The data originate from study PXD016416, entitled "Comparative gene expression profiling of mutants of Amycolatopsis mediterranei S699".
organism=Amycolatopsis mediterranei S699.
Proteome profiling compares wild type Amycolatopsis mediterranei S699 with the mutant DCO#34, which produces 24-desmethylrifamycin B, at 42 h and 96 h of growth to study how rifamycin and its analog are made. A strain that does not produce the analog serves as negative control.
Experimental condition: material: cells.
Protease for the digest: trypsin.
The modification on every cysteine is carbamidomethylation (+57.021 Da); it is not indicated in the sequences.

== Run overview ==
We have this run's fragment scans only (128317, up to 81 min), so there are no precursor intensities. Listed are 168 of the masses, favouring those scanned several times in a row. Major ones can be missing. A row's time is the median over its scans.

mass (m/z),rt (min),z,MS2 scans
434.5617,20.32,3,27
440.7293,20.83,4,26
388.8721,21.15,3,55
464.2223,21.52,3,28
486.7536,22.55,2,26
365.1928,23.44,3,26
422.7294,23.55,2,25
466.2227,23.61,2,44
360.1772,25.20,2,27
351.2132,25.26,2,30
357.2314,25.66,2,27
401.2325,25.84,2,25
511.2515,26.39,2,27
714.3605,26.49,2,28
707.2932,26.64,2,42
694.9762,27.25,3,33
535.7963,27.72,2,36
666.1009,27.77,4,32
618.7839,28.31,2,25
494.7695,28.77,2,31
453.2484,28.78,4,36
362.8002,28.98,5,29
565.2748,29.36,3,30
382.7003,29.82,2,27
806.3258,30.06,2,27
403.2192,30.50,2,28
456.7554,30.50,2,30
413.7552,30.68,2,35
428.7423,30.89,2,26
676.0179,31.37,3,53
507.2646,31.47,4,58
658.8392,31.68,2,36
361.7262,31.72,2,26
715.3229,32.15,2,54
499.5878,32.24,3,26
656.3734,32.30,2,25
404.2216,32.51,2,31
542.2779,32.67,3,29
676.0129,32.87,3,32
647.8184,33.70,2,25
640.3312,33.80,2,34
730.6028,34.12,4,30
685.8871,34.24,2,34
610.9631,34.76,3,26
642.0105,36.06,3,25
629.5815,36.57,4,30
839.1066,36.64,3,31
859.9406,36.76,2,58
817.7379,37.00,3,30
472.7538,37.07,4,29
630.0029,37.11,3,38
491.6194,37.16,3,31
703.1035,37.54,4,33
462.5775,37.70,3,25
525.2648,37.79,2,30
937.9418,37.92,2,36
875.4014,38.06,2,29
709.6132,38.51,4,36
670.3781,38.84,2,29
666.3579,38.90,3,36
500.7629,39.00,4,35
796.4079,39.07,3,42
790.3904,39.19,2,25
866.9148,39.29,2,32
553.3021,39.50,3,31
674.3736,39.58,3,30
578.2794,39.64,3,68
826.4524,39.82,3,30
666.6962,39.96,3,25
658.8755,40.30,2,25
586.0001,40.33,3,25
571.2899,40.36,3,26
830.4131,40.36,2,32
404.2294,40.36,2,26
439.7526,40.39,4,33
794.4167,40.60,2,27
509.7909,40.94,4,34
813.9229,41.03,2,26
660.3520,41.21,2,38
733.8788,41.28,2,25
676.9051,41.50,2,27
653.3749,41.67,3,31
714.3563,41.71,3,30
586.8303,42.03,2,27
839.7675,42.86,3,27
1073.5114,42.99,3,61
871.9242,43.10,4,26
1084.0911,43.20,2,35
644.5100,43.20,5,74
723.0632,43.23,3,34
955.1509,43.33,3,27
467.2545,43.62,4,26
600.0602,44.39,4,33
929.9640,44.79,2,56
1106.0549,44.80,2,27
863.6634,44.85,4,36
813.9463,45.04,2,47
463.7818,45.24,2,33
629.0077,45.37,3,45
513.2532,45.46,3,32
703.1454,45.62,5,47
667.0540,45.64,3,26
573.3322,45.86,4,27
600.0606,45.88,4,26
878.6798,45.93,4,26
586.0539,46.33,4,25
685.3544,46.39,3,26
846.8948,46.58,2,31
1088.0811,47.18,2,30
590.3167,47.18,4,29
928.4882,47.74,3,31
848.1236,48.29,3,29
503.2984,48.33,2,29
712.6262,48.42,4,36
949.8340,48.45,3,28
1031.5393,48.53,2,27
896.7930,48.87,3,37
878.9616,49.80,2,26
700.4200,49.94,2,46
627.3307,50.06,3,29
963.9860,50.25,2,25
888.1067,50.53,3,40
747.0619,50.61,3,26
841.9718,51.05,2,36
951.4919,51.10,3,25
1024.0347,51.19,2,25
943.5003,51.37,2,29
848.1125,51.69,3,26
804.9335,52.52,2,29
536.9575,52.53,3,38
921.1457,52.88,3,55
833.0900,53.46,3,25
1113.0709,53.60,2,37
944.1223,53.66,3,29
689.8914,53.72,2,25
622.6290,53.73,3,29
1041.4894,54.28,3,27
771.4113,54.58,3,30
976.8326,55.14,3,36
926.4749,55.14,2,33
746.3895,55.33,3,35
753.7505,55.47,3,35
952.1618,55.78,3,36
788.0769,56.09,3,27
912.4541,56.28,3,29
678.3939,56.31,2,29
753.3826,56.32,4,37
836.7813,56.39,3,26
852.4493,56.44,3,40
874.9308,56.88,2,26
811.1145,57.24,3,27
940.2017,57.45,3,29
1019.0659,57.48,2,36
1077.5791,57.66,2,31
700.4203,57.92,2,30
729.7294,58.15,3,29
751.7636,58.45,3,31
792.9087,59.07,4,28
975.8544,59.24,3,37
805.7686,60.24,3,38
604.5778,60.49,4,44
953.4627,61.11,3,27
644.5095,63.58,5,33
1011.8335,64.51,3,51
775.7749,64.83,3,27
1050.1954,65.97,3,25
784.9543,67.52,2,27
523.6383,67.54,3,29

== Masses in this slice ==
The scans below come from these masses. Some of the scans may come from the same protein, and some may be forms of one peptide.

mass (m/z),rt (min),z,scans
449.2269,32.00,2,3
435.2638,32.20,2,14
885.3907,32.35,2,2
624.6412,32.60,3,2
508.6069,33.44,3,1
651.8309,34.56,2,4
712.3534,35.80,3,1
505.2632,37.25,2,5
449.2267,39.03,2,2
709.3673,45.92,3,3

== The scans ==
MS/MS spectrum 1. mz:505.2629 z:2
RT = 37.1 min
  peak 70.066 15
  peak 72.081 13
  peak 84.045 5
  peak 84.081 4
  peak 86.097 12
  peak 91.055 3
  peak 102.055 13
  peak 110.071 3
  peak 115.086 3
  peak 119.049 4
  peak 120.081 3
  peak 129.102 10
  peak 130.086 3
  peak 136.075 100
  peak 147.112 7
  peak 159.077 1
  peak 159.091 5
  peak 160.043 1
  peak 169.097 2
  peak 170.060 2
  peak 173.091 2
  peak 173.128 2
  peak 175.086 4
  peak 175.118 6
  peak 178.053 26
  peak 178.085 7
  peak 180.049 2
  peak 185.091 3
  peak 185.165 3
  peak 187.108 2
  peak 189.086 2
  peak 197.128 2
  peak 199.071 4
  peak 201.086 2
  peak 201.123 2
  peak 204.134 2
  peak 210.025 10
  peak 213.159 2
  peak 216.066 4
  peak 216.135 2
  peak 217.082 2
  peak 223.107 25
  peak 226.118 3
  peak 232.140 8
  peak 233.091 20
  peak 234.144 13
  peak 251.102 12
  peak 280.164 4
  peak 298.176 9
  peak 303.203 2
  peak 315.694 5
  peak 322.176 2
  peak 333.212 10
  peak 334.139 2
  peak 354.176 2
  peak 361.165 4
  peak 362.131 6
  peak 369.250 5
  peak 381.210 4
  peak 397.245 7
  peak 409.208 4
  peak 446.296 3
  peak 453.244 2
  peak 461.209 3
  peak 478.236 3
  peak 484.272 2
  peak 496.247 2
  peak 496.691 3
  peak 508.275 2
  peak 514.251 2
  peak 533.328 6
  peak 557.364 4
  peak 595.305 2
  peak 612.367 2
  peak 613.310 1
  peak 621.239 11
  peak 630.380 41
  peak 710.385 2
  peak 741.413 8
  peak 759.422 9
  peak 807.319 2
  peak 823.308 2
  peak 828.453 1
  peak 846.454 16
Matched peaks: immonium P at 70.066, immonium V at 72.081, immonium E-H2O at 84.045, immonium K-NH3 at 84.081, immonium L/I at 86.097, immonium E at 102.055, y_1-H2O at 129.102, y_1-NH3 at 130.086, immonium Y at 136.075, y_1 at 147.112, internal VS-H2O at 169.097, internal SL-CO at 173.128, internal PS at 185.091, internal LV-CO at 185.165, internal VS at 187.108, internal SE-CO at 189.086, internal SE-H2O at 199.071, internal SL at 201.123, internal LV at 213.159, y_2-H2O at 216.135, internal SE at 217.082, a_2 at 223.107, b_2-H2O at 233.091, y_2 at 234.144, b_2 at 251.102, internal PSL-H2O at 280.164, internal PSL at 298.176, y_6++ at 315.694, y_3 at 333.212, b_3-H2O at 362.131, internal PSLV at 397.245, y_4 at 446.296, internal PSLVS at 484.272, y_5 at 533.328, y_6-H2O at 612.367, y_6 at 630.380, y_7-H2O at 741.413, y_7 at 759.422, y_8 at 846.454
Candidate peptides:
1. YSEPSLVSK, 99%
From: DNA topoisomerase 1 (topA, A0A9R0P769)

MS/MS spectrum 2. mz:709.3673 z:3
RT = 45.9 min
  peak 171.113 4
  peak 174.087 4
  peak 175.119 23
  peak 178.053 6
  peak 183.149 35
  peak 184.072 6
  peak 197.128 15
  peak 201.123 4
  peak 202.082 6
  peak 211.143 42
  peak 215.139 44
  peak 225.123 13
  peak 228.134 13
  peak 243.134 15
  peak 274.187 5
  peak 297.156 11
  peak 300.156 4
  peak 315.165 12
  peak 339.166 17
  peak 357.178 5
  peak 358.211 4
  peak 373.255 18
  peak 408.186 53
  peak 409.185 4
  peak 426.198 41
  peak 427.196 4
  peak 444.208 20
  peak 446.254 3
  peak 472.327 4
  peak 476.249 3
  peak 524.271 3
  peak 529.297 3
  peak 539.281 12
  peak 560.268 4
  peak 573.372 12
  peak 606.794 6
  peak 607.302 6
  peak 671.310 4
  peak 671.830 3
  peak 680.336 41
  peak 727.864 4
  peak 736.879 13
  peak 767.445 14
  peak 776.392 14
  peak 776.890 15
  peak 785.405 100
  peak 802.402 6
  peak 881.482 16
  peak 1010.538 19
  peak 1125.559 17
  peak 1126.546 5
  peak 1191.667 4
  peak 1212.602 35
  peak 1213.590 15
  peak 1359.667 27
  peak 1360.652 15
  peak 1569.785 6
Matched peaks: internal NS-CO at 174.087, y_1 at 175.119, internal IP-CO at 183.149, internal NS-H2O at 184.072, internal SI at 201.123, internal NS at 202.082, internal IP at 211.143, a_2 at 215.139, b_2-H2O at 225.123, internal IN at 228.134, b_2 at 243.134, y_2 at 274.187, internal INS-H2O at 297.156, internal INS at 315.165, b_3-H2O at 339.166, b_3 at 357.178, internal PLF at 358.211, y_3 at 373.255, b_4-H2O at 426.198, b_4 at 444.208, y_4 at 472.327, b_5-H2O at 539.281, internal PLFSD at 560.268, y_5 at 573.372, y_11++ at 606.794, y_12-NH3++ at 671.830, y_12++ at 680.336, y_13-H2O++ at 727.864, y_13++ at 736.879, y_14-H2O++ at 776.392, y_14-NH3++ at 776.890, y_14++ at 785.405, y_8 at 881.482, y_9 at 1010.538, y_10 at 1125.559, y_11 at 1212.602, y_14 at 1569.785
Candidate peptides:
1. EINSIPLFSDENGHTVVVR, 99%
From: DNA topoisomerase 1 (topA, A0A9R0P769)

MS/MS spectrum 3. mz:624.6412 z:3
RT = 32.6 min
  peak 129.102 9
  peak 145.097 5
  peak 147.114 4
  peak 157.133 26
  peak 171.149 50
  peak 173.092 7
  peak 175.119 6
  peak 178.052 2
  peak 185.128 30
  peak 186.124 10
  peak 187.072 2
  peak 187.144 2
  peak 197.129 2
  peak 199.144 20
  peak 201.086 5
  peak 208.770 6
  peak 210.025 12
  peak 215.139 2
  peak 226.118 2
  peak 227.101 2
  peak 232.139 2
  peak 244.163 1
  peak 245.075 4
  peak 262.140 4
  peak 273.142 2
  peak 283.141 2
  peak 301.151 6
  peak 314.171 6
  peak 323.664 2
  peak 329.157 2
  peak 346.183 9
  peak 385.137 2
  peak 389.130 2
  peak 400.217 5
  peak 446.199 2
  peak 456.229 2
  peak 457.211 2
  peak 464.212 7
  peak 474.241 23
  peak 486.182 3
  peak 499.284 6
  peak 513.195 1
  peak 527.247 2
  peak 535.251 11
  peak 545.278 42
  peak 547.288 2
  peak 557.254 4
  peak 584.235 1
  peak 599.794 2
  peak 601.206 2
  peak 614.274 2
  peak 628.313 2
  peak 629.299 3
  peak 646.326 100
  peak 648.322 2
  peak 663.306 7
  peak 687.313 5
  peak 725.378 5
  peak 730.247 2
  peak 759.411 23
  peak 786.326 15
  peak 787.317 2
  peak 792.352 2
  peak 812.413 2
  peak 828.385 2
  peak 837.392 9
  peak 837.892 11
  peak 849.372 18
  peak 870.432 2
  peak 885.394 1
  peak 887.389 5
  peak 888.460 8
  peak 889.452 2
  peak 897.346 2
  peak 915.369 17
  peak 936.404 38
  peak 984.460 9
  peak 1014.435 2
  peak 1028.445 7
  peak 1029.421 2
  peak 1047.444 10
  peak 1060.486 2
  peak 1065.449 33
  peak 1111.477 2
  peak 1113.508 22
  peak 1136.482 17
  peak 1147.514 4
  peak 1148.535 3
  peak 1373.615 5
Matched peaks: internal TA-CO at 145.097, a_2 at 171.149, internal TA at 173.092, y_1 at 175.119, internal GK at 186.124, internal IT-CO at 187.144, internal IT-H2O at 197.129, b_2 at 199.144, internal IT at 215.139, internal PE at 227.101, y_2 at 232.139, internal DE at 245.075, y_5++ at 273.142, internal GKD at 301.151, y_6++ at 323.664, y_3-NH3 at 329.157, y_3 at 346.183, internal ESGD at 389.130, internal VGKD at 400.217, y_4-H2O at 456.229, y_4-NH3 at 457.211, y_4 at 474.241, internal PESGD at 486.182, b_5 at 499.284, y_5 at 545.278, b_11++ at 557.254, y_6-H2O at 628.313, y_6-NH3 at 629.299, y_6 at 646.326, y_13++ at 687.313, b_7 at 725.378, y_7 at 759.411, b_8 at 812.413, y_16-H2O++ at 828.385, y_16++ at 837.392, y_16++ 13C at 837.892, y_8-H2O at 870.432, y_8 at 888.460, b_10 at 984.460, y_10 at 1060.486, b_11 at 1113.508, y_11 at 1147.514, y_13 at 1373.615
Candidate peptides:
1. VVGKDPESGDEITAQNGR, 99%
From: DNA topoisomerase 1 (topA, A0A9R0P769)

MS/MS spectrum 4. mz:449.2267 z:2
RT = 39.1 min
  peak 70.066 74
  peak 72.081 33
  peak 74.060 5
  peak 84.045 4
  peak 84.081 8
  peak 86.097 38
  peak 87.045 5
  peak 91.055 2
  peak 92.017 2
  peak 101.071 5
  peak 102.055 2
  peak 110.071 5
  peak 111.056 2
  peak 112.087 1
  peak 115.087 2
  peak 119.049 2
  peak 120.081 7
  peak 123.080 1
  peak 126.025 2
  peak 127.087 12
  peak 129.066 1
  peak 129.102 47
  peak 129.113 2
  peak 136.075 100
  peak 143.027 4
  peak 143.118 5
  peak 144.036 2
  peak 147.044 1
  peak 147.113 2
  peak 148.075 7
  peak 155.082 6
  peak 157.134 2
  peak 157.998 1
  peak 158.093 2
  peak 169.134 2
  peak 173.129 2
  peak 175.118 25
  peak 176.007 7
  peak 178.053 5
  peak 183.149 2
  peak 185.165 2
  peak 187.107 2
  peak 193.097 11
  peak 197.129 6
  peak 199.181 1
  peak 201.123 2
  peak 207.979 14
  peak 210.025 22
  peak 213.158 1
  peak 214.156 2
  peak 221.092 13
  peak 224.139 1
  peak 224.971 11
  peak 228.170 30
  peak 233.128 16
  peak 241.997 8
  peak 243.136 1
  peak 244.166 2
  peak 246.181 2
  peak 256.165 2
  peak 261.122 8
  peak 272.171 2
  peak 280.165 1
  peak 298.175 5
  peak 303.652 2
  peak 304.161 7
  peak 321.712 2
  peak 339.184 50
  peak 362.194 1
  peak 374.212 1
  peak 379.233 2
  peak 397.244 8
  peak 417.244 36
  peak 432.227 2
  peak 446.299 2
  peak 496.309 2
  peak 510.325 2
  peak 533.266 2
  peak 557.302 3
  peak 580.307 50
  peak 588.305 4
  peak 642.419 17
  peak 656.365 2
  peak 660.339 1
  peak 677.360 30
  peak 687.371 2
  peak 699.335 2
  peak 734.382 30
Matched peaks: immonium P at 70.066, immonium E-H2O at 84.045, immonium L/I at 86.097, immonium E at 102.055, immonium R-NH3 at 112.087, internal GP-CO at 127.087, immonium R at 129.113, immonium Y at 136.075, internal GP at 155.082, y_1-NH3 at 158.093, y_1 at 175.118, a_2 at 193.097, b_2 at 221.092, internal PY-CO at 233.128, internal LE at 243.136, internal PY at 261.122, y_2 at 304.161, y_5++ at 339.184, y_3 at 417.244, y_4 at 580.307, y_5-NH3 at 660.339, y_5 at 677.360, y_6 at 734.382
Candidate peptides:
1. YGPYLER, 99%
From: DNA topoisomerase 1 (topA, A0A9R0P769)

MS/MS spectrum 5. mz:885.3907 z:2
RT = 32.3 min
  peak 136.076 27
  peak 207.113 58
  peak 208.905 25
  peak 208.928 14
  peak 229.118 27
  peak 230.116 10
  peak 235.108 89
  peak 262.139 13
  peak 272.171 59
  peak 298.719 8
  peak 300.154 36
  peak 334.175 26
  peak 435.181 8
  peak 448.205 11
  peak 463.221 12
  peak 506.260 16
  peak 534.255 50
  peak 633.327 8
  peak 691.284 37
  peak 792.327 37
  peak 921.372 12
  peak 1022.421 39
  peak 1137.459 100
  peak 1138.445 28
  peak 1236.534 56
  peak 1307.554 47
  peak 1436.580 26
Matched peaks: immonium Y at 136.076, a_2 at 207.113, internal VE at 229.118, b_2 at 235.108, y_2 at 262.139, internal VEA at 300.154, b_3 at 334.175, y_4 at 448.205, b_4 at 463.221, a_5 at 506.260, b_5 at 534.255, b_6 at 633.327, y_7 at 691.284, y_8 at 792.327, y_9 at 921.372, y_10 at 1022.421, y_11 at 1137.459, y_12 at 1236.534, y_13 at 1307.554, y_14 at 1436.580
Candidate peptides:
1. AYVEAVDTETGGEADDK, 99%
From: DNA topoisomerase 1 (topA, A0A9R0P769)

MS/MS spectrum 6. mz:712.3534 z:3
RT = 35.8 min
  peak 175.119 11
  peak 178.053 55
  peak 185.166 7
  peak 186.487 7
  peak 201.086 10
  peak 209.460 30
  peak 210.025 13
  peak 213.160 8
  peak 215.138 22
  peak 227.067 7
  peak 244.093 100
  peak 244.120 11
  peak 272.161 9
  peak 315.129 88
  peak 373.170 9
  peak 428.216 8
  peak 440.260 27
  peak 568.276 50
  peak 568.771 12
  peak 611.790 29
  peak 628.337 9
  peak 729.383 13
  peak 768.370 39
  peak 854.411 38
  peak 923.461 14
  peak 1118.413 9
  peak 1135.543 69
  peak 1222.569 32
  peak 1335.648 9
Matched peaks: y_1 at 175.119, internal AE at 201.086, internal LT at 215.138, b_2-NH3 at 227.067, b_2 at 244.093, b_3 at 315.129, internal TAAE at 373.170, b_4 at 428.216, y_4 at 440.260, y_11++ at 568.276, y_12++ at 611.790, y_6 at 628.337, y_7 at 729.383, y_15++ at 768.370, y_17++ at 854.411, y_9 at 923.461, y_11 at 1135.543, y_12 at 1222.569, y_13 at 1335.648
Candidate peptides:
1. DQALTAAELSPDGHTTSPPAR, 99%
From: DNA topoisomerase 1 (topA, A0A9R0P769)

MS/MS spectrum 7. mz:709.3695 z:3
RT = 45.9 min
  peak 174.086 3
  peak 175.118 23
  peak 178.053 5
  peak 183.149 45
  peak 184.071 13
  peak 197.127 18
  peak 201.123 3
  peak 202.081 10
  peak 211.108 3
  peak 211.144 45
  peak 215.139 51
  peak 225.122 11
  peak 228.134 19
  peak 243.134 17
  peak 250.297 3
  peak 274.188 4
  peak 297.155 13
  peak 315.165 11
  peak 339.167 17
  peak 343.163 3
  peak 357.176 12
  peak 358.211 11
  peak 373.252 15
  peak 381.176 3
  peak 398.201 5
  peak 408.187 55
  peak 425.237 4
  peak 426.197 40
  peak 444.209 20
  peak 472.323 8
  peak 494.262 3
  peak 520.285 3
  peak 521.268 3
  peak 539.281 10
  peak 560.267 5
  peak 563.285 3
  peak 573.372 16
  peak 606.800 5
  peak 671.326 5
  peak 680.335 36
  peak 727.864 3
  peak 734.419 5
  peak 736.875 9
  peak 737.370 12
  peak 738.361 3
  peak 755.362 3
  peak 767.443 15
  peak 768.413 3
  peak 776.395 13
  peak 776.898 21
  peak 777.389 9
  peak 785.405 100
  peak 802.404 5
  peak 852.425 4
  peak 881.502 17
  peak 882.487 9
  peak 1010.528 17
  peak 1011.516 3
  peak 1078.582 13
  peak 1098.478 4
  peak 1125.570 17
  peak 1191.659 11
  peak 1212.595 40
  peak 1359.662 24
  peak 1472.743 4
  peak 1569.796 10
The same precursor as scan 2 and at about the same time. Recurring here: scan 2's y_9, y_10, y_11, y_11++, y_12++, y_13++, y_14 and y_14++.
Matched peaks: internal NS-CO at 174.086, y_1 at 175.118, internal IP-CO at 183.149, internal NS-H2O at 184.071, internal SI at 201.123, internal NS at 202.081, internal IP at 211.144, a_2 at 215.139, b_2-H2O at 225.122, internal IN at 228.134, b_2 at 243.134, y_2 at 274.188, internal INS-H2O at 297.155, internal INS at 315.165, b_3-H2O at 339.167, b_3 at 357.176, internal PLF at 358.211, y_3 at 373.252, b_4-H2O at 426.197, b_4 at 444.209, y_4 at 472.323, b_5-H2O at 539.281, internal PLFSD at 560.267, y_10++ at 563.285, y_5 at 573.372, y_11++ at 606.800, y_12-H2O++ at 671.326, y_12++ at 680.335, y_13-H2O++ at 727.864, y_13++ at 736.875, y_13++ 13C at 737.370, y_14-H2O++ at 776.395, y_14-NH3++ at 776.898, y_14++ at 785.405, y_8 at 881.502, y_9 at 1010.528, y_10 at 1125.570, y_11 at 1212.595, b_12 at 1359.662, y_13 at 1472.743, y_14 at 1569.796
Candidate peptides:
1. EINSIPLFSDENGHTVVVR, 99%
From: DNA topoisomerase 1 (topA, A0A9R0P769)

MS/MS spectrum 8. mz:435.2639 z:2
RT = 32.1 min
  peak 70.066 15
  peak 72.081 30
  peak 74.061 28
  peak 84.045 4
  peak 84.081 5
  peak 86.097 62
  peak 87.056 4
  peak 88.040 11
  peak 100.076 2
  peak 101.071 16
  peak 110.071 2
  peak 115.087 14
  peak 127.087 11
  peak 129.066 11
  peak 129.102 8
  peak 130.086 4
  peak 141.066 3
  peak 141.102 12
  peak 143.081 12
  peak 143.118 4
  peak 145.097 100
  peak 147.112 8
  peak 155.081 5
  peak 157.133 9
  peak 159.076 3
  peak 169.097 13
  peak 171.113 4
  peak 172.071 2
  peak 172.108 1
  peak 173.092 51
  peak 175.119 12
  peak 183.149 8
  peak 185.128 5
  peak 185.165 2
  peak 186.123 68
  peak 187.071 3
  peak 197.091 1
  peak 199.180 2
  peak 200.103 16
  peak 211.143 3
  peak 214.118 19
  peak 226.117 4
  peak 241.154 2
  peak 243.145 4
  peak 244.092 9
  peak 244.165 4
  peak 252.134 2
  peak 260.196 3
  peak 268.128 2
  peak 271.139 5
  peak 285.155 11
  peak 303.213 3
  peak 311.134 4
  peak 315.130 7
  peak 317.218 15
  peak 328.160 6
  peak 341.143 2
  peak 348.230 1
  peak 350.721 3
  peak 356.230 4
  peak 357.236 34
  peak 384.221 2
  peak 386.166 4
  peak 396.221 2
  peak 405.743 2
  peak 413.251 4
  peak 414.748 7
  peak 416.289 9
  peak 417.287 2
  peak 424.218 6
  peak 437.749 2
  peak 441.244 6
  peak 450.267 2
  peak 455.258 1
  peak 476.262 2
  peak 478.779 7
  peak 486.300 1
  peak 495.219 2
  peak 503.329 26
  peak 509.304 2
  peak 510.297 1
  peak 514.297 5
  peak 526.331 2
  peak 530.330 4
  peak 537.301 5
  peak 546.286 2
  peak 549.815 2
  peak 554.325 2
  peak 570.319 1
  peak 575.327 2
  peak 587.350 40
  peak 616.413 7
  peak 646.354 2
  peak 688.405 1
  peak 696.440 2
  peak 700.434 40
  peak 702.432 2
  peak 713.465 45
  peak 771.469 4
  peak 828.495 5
Matched peaks: immonium P at 70.066, immonium K-NH3 at 84.081, a_2 at 115.087, y_1-H2O at 129.102, y_1-NH3 at 130.086, b_2 at 143.081, y_1 at 147.112, a_3 at 186.123, b_3 at 214.118, b_4 at 285.155, b_5-NH3 at 396.221, b_5 at 413.251
Candidate peptides:
1. AAAAKPAAAK, 40%
From: DNA topoisomerase 1 (topA, A0A9R0P769), if the peptide is right

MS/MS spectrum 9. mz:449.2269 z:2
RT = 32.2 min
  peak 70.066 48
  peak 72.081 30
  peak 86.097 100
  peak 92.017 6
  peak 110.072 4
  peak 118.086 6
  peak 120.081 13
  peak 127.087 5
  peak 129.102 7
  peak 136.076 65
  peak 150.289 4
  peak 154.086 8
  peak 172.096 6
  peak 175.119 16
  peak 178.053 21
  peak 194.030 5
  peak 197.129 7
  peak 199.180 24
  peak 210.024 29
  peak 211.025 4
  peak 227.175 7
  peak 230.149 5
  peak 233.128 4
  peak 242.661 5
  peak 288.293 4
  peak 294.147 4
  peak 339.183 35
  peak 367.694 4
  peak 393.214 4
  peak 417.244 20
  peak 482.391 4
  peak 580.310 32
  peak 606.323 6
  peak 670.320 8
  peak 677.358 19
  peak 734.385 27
The same precursor as scan 4, but 7 min earlier. Shared peaks include scan 4's y_1, y_3, y_4, y_5, y_5++ and y_6.
Matched peaks: immonium P at 70.066, immonium L/I at 86.097, immonium Y at 136.076, y_1 at 175.119, y_5++ at 339.183, y_6++ at 367.694, y_3 at 417.244, y_4 at 580.310, y_5 at 677.358, y_6 at 734.385
Candidate peptides:
1. YGPYLER, 99%
From: DNA topoisomerase 1 (topA, A0A9R0P769)

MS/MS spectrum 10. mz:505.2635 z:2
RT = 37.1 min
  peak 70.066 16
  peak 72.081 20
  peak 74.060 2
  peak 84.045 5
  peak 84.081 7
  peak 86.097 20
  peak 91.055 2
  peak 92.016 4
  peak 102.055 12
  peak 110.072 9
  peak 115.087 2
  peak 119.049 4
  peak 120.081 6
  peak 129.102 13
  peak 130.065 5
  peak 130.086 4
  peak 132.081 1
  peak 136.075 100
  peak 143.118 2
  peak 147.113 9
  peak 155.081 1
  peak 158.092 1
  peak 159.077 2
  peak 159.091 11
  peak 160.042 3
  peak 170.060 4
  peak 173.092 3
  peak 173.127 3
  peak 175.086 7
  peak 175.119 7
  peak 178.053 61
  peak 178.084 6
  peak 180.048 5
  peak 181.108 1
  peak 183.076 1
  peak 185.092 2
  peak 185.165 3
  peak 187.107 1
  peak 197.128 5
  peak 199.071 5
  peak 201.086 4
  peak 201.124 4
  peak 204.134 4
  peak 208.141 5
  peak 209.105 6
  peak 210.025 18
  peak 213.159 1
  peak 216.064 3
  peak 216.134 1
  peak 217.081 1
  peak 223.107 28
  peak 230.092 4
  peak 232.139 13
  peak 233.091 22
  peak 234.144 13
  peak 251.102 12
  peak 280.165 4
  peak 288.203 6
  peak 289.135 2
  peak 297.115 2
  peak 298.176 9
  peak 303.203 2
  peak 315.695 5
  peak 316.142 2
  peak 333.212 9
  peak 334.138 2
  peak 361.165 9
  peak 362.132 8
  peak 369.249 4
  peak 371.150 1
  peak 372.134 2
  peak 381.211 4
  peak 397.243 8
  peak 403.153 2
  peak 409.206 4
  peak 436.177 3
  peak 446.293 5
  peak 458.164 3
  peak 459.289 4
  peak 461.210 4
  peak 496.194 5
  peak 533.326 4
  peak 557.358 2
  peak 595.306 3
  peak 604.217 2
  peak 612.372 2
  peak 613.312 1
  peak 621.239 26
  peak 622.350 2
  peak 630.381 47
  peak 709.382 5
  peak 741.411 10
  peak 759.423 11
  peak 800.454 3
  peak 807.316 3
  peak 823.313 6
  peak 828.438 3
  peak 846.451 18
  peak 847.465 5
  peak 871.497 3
The same precursor as scan 1 and at about the same time. The peaks in common include scan 1's y_2, y_3, y_4, y_5, y_6, y_6++, y_7 and y_8.
Matched peaks: immonium P at 70.066, immonium V at 72.081, immonium E-H2O at 84.045, immonium K-NH3 at 84.081, immonium L/I at 86.097, immonium E at 102.055, y_1-H2O at 129.102, y_1-NH3 at 130.086, immonium Y at 136.075, y_1 at 147.113, internal SL-CO at 173.127, internal PS at 185.092, internal LV-CO at 185.165, internal VS at 187.107, internal SE-H2O at 199.071, internal SL at 201.124, internal LV at 213.159, y_2-H2O at 216.134, internal SE at 217.081, a_2 at 223.107, b_2-H2O at 233.091, y_2 at 234.144, b_2 at 251.102, internal PSL-H2O at 280.165, internal PSL at 298.176, y_6++ at 315.695, y_3 at 333.212, b_3-H2O at 362.132, internal PSLV at 397.243, y_4 at 446.293, y_5 at 533.326, y_6-H2O at 612.372, y_6 at 630.381, y_7-H2O at 741.411, y_7 at 759.423, y_8-H2O at 828.438, y_8 at 846.451
Candidate peptides:
1. YSEPSLVSK, 99%
From: DNA topoisomerase 1 (topA, A0A9R0P769)

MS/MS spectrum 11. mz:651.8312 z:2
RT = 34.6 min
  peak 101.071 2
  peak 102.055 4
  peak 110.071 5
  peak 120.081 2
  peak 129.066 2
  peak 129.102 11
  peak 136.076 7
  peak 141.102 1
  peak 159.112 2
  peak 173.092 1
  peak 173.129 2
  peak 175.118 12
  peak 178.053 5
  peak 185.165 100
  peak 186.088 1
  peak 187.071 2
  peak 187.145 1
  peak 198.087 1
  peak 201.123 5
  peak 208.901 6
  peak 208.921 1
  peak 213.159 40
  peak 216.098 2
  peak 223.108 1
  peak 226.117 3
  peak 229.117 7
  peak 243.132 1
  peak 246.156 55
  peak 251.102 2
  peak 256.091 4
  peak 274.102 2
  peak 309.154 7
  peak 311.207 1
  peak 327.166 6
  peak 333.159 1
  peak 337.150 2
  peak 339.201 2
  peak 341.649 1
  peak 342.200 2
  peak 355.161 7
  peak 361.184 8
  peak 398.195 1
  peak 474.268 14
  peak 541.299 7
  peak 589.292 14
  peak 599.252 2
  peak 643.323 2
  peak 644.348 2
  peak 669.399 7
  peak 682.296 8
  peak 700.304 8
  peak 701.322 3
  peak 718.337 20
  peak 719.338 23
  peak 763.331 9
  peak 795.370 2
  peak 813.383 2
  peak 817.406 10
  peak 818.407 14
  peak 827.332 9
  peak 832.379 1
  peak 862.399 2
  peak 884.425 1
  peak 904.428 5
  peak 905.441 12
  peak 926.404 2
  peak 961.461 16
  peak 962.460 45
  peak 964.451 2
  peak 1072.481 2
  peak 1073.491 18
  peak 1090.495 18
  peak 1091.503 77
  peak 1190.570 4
Matched peaks: immonium E at 102.055, y_1 at 175.118, a_2 at 185.165, internal EG at 187.071, internal VE-CO at 201.123, b_2 at 213.159, internal VE at 229.117, y_2 at 246.156, internal EGS-H2O at 256.091, internal EGS at 274.102, b_3 at 342.200, y_3 at 361.184, y_4 at 474.268, y_5 at 589.292, parent-NH3++ at 643.323, y_6-NH3 at 701.322, y_6 at 718.337, y_7 at 817.406, y_8 at 904.428, y_9 at 961.461, y_10-H2O at 1072.481, y_10-NH3 at 1073.491, y_10 at 1090.495
Candidate peptides:
1. LVEGSVEDIDAR, 99%
From: DNA topoisomerase 1 (topA, A0A9R0P769)

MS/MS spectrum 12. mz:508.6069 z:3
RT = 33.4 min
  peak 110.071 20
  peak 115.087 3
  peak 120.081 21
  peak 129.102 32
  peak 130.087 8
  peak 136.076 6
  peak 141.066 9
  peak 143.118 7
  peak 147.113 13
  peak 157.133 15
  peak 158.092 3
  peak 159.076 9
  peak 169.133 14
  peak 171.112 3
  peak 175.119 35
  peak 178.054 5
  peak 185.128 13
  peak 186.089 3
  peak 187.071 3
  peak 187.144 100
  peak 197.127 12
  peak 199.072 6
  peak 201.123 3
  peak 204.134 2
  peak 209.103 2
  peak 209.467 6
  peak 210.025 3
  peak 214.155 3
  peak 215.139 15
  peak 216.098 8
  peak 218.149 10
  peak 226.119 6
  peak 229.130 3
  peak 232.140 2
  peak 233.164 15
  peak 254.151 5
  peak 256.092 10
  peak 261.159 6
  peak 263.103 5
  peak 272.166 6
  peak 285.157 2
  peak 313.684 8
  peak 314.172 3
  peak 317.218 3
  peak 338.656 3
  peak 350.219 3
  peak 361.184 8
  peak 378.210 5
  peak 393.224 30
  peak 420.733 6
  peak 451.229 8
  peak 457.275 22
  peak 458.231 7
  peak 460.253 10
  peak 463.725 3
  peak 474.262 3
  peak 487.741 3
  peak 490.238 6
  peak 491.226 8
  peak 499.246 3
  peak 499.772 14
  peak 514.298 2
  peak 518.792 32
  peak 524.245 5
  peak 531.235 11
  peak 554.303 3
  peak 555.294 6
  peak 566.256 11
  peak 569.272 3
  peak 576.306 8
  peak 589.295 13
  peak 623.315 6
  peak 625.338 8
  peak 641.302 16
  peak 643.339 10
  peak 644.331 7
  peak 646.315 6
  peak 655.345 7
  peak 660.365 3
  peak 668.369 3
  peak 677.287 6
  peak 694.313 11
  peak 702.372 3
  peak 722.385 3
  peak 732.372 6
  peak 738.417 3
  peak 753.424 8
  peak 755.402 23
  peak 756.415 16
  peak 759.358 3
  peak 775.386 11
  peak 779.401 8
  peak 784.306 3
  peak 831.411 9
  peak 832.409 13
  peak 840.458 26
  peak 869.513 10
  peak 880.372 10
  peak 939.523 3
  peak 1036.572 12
Matched peaks: immonium H at 110.071, y_1-H2O at 129.102, y_1-NH3 at 130.087, y_1 at 147.113, a_2 at 187.144, b_2-H2O at 197.127, y_2-NH3 at 201.123, b_2 at 215.139, y_2 at 218.149, b_3-H2O at 254.151, y_3 at 317.218, y_8++ at 420.733, y_10++ at 518.792, y_11++ at 576.306, y_13++ at 655.345, y_7 at 753.424, y_8 at 840.458, y_9 at 939.523, y_10 at 1036.572
Candidate peptides:
1. TLGTDPVSGHEIVAK, 99%
From: DNA topoisomerase 1 (topA, A0A9R0P769)

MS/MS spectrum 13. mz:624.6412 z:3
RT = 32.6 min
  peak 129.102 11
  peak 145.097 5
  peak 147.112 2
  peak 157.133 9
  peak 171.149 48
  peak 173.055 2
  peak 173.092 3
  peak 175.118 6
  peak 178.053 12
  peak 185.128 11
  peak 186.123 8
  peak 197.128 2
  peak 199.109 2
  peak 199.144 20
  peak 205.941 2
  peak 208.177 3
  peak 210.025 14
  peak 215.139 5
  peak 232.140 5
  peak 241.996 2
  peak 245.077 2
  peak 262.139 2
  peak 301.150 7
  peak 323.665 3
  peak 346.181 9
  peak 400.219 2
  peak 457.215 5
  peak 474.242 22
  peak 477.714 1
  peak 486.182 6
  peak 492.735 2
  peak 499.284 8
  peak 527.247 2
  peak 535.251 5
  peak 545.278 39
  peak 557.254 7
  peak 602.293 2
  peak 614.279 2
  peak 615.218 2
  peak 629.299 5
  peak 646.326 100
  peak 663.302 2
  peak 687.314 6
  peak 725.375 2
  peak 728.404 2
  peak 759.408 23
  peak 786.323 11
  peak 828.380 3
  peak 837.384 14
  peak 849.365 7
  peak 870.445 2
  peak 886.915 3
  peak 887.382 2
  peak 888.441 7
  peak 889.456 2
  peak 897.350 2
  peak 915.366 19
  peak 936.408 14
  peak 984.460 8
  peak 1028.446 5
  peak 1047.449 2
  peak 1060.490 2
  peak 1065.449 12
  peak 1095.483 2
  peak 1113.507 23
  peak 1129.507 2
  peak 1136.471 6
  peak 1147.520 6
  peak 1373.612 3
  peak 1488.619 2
The same precursor as scan 3 and at about the same time. The peaks in common include scan 3's y_6++, y_7, y_8, y_10, y_11, y_13, y_13++ and y_16++.
Matched peaks: internal TA-CO at 145.097, a_2 at 171.149, internal GD at 173.055, internal TA at 173.092, y_1 at 175.118, internal GK at 186.123, internal IT-H2O at 197.128, b_2 at 199.144, internal IT at 215.139, y_2 at 232.140, internal DE at 245.077, internal GKD at 301.150, y_6++ at 323.665, y_3 at 346.181, internal VGKD at 400.219, y_4-NH3 at 457.215, y_4 at 474.242, internal PESGD at 486.182, b_10++ at 492.735, b_5 at 499.284, y_5 at 545.278, b_11++ at 557.254, internal PESGDE at 615.218, y_6-NH3 at 629.299, y_6 at 646.326, y_13++ at 687.314, b_7 at 725.375, y_7 at 759.408, y_16-H2O++ at 828.380, y_16++ at 837.384, y_8-H2O at 870.445, y_17++ at 886.915, y_8 at 888.441, b_10 at 984.460, y_10 at 1060.490, b_11-H2O at 1095.483, b_11 at 1113.507, y_11-H2O at 1129.507, y_11 at 1147.520, y_13 at 1373.612, y_14 at 1488.619
Candidate peptides:
1. VVGKDPESGDEITAQNGR, 99%
From: DNA topoisomerase 1 (topA, A0A9R0P769)

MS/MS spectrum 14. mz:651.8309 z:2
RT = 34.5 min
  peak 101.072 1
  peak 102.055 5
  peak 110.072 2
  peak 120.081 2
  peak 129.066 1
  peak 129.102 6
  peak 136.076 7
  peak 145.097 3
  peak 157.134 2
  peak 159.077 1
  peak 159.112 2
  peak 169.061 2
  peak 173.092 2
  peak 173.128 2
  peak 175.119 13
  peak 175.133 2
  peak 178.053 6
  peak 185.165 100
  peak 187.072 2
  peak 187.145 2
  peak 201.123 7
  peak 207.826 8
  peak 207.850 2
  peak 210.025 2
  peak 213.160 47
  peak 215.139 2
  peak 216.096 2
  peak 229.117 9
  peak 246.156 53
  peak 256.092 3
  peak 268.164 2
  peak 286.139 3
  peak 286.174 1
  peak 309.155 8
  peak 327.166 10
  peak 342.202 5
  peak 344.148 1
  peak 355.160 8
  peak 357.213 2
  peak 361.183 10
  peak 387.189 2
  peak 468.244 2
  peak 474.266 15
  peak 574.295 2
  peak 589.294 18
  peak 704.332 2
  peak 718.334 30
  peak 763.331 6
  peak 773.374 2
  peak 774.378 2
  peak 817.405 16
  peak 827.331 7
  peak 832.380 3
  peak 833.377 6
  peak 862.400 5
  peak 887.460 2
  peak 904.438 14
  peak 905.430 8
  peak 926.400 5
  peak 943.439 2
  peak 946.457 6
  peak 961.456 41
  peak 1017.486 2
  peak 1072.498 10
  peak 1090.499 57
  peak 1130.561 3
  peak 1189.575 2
Same precursor as scan 11 and at about the same time. Shared peaks include that scan's y_3, y_4, y_5, y_6, y_7, y_8, y_9 and y_10.
Matched peaks: immonium E at 102.055, internal EG-CO at 159.077, internal EG-H2O at 169.061, y_1 at 175.119, a_2 at 185.165, internal EG at 187.072, internal VE-CO at 201.123, b_2 at 213.160, internal VE at 229.117, y_2 at 246.156, internal VEG at 286.139, b_3 at 342.202, internal VED at 344.148, y_3 at 361.183, b_5-H2O at 468.244, y_4 at 474.266, y_5 at 589.294, y_6 at 718.334, y_7 at 817.405, y_8 at 904.438, y_9-H2O at 943.439, y_9 at 961.456, y_10-H2O at 1072.498, y_10 at 1090.499, y_11 at 1189.575
Candidate peptides:
1. LVEGSVEDIDAR, 99%
From: DNA topoisomerase 1 (topA, A0A9R0P769)

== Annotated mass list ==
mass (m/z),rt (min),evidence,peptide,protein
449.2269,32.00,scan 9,YGPYLER,topA
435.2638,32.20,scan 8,AAAAKPAAAK (only a guess),"topA, if the peptide is right"
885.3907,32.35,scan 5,AYVEAVDTETGGEADDK,topA
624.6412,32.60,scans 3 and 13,VVGKDPESGDEITAQNGR,topA
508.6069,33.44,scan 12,TLGTDPVSGHEIVAK,topA
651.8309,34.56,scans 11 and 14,LVEGSVEDIDAR,topA
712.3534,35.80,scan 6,DQALTAAELSPDGHTTSPPAR,topA
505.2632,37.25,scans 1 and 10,YSEPSLVSK,topA
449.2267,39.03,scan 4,YGPYLER,topA
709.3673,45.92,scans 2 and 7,EINSIPLFSDENGHTVVVR,topA

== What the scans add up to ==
- Scans 1, 2, 3, 4, 5, 6, 7, 9, 10, 11, 12, 13 and 14: 8 peptides of DNA topoisomerase 1 (topA, A0A9R0P769). These scans cover residues 468-484, 494-523, 626-656, 660-666, 703-717 and 781-798 of its 951 residues. Scan 8 may belong here too.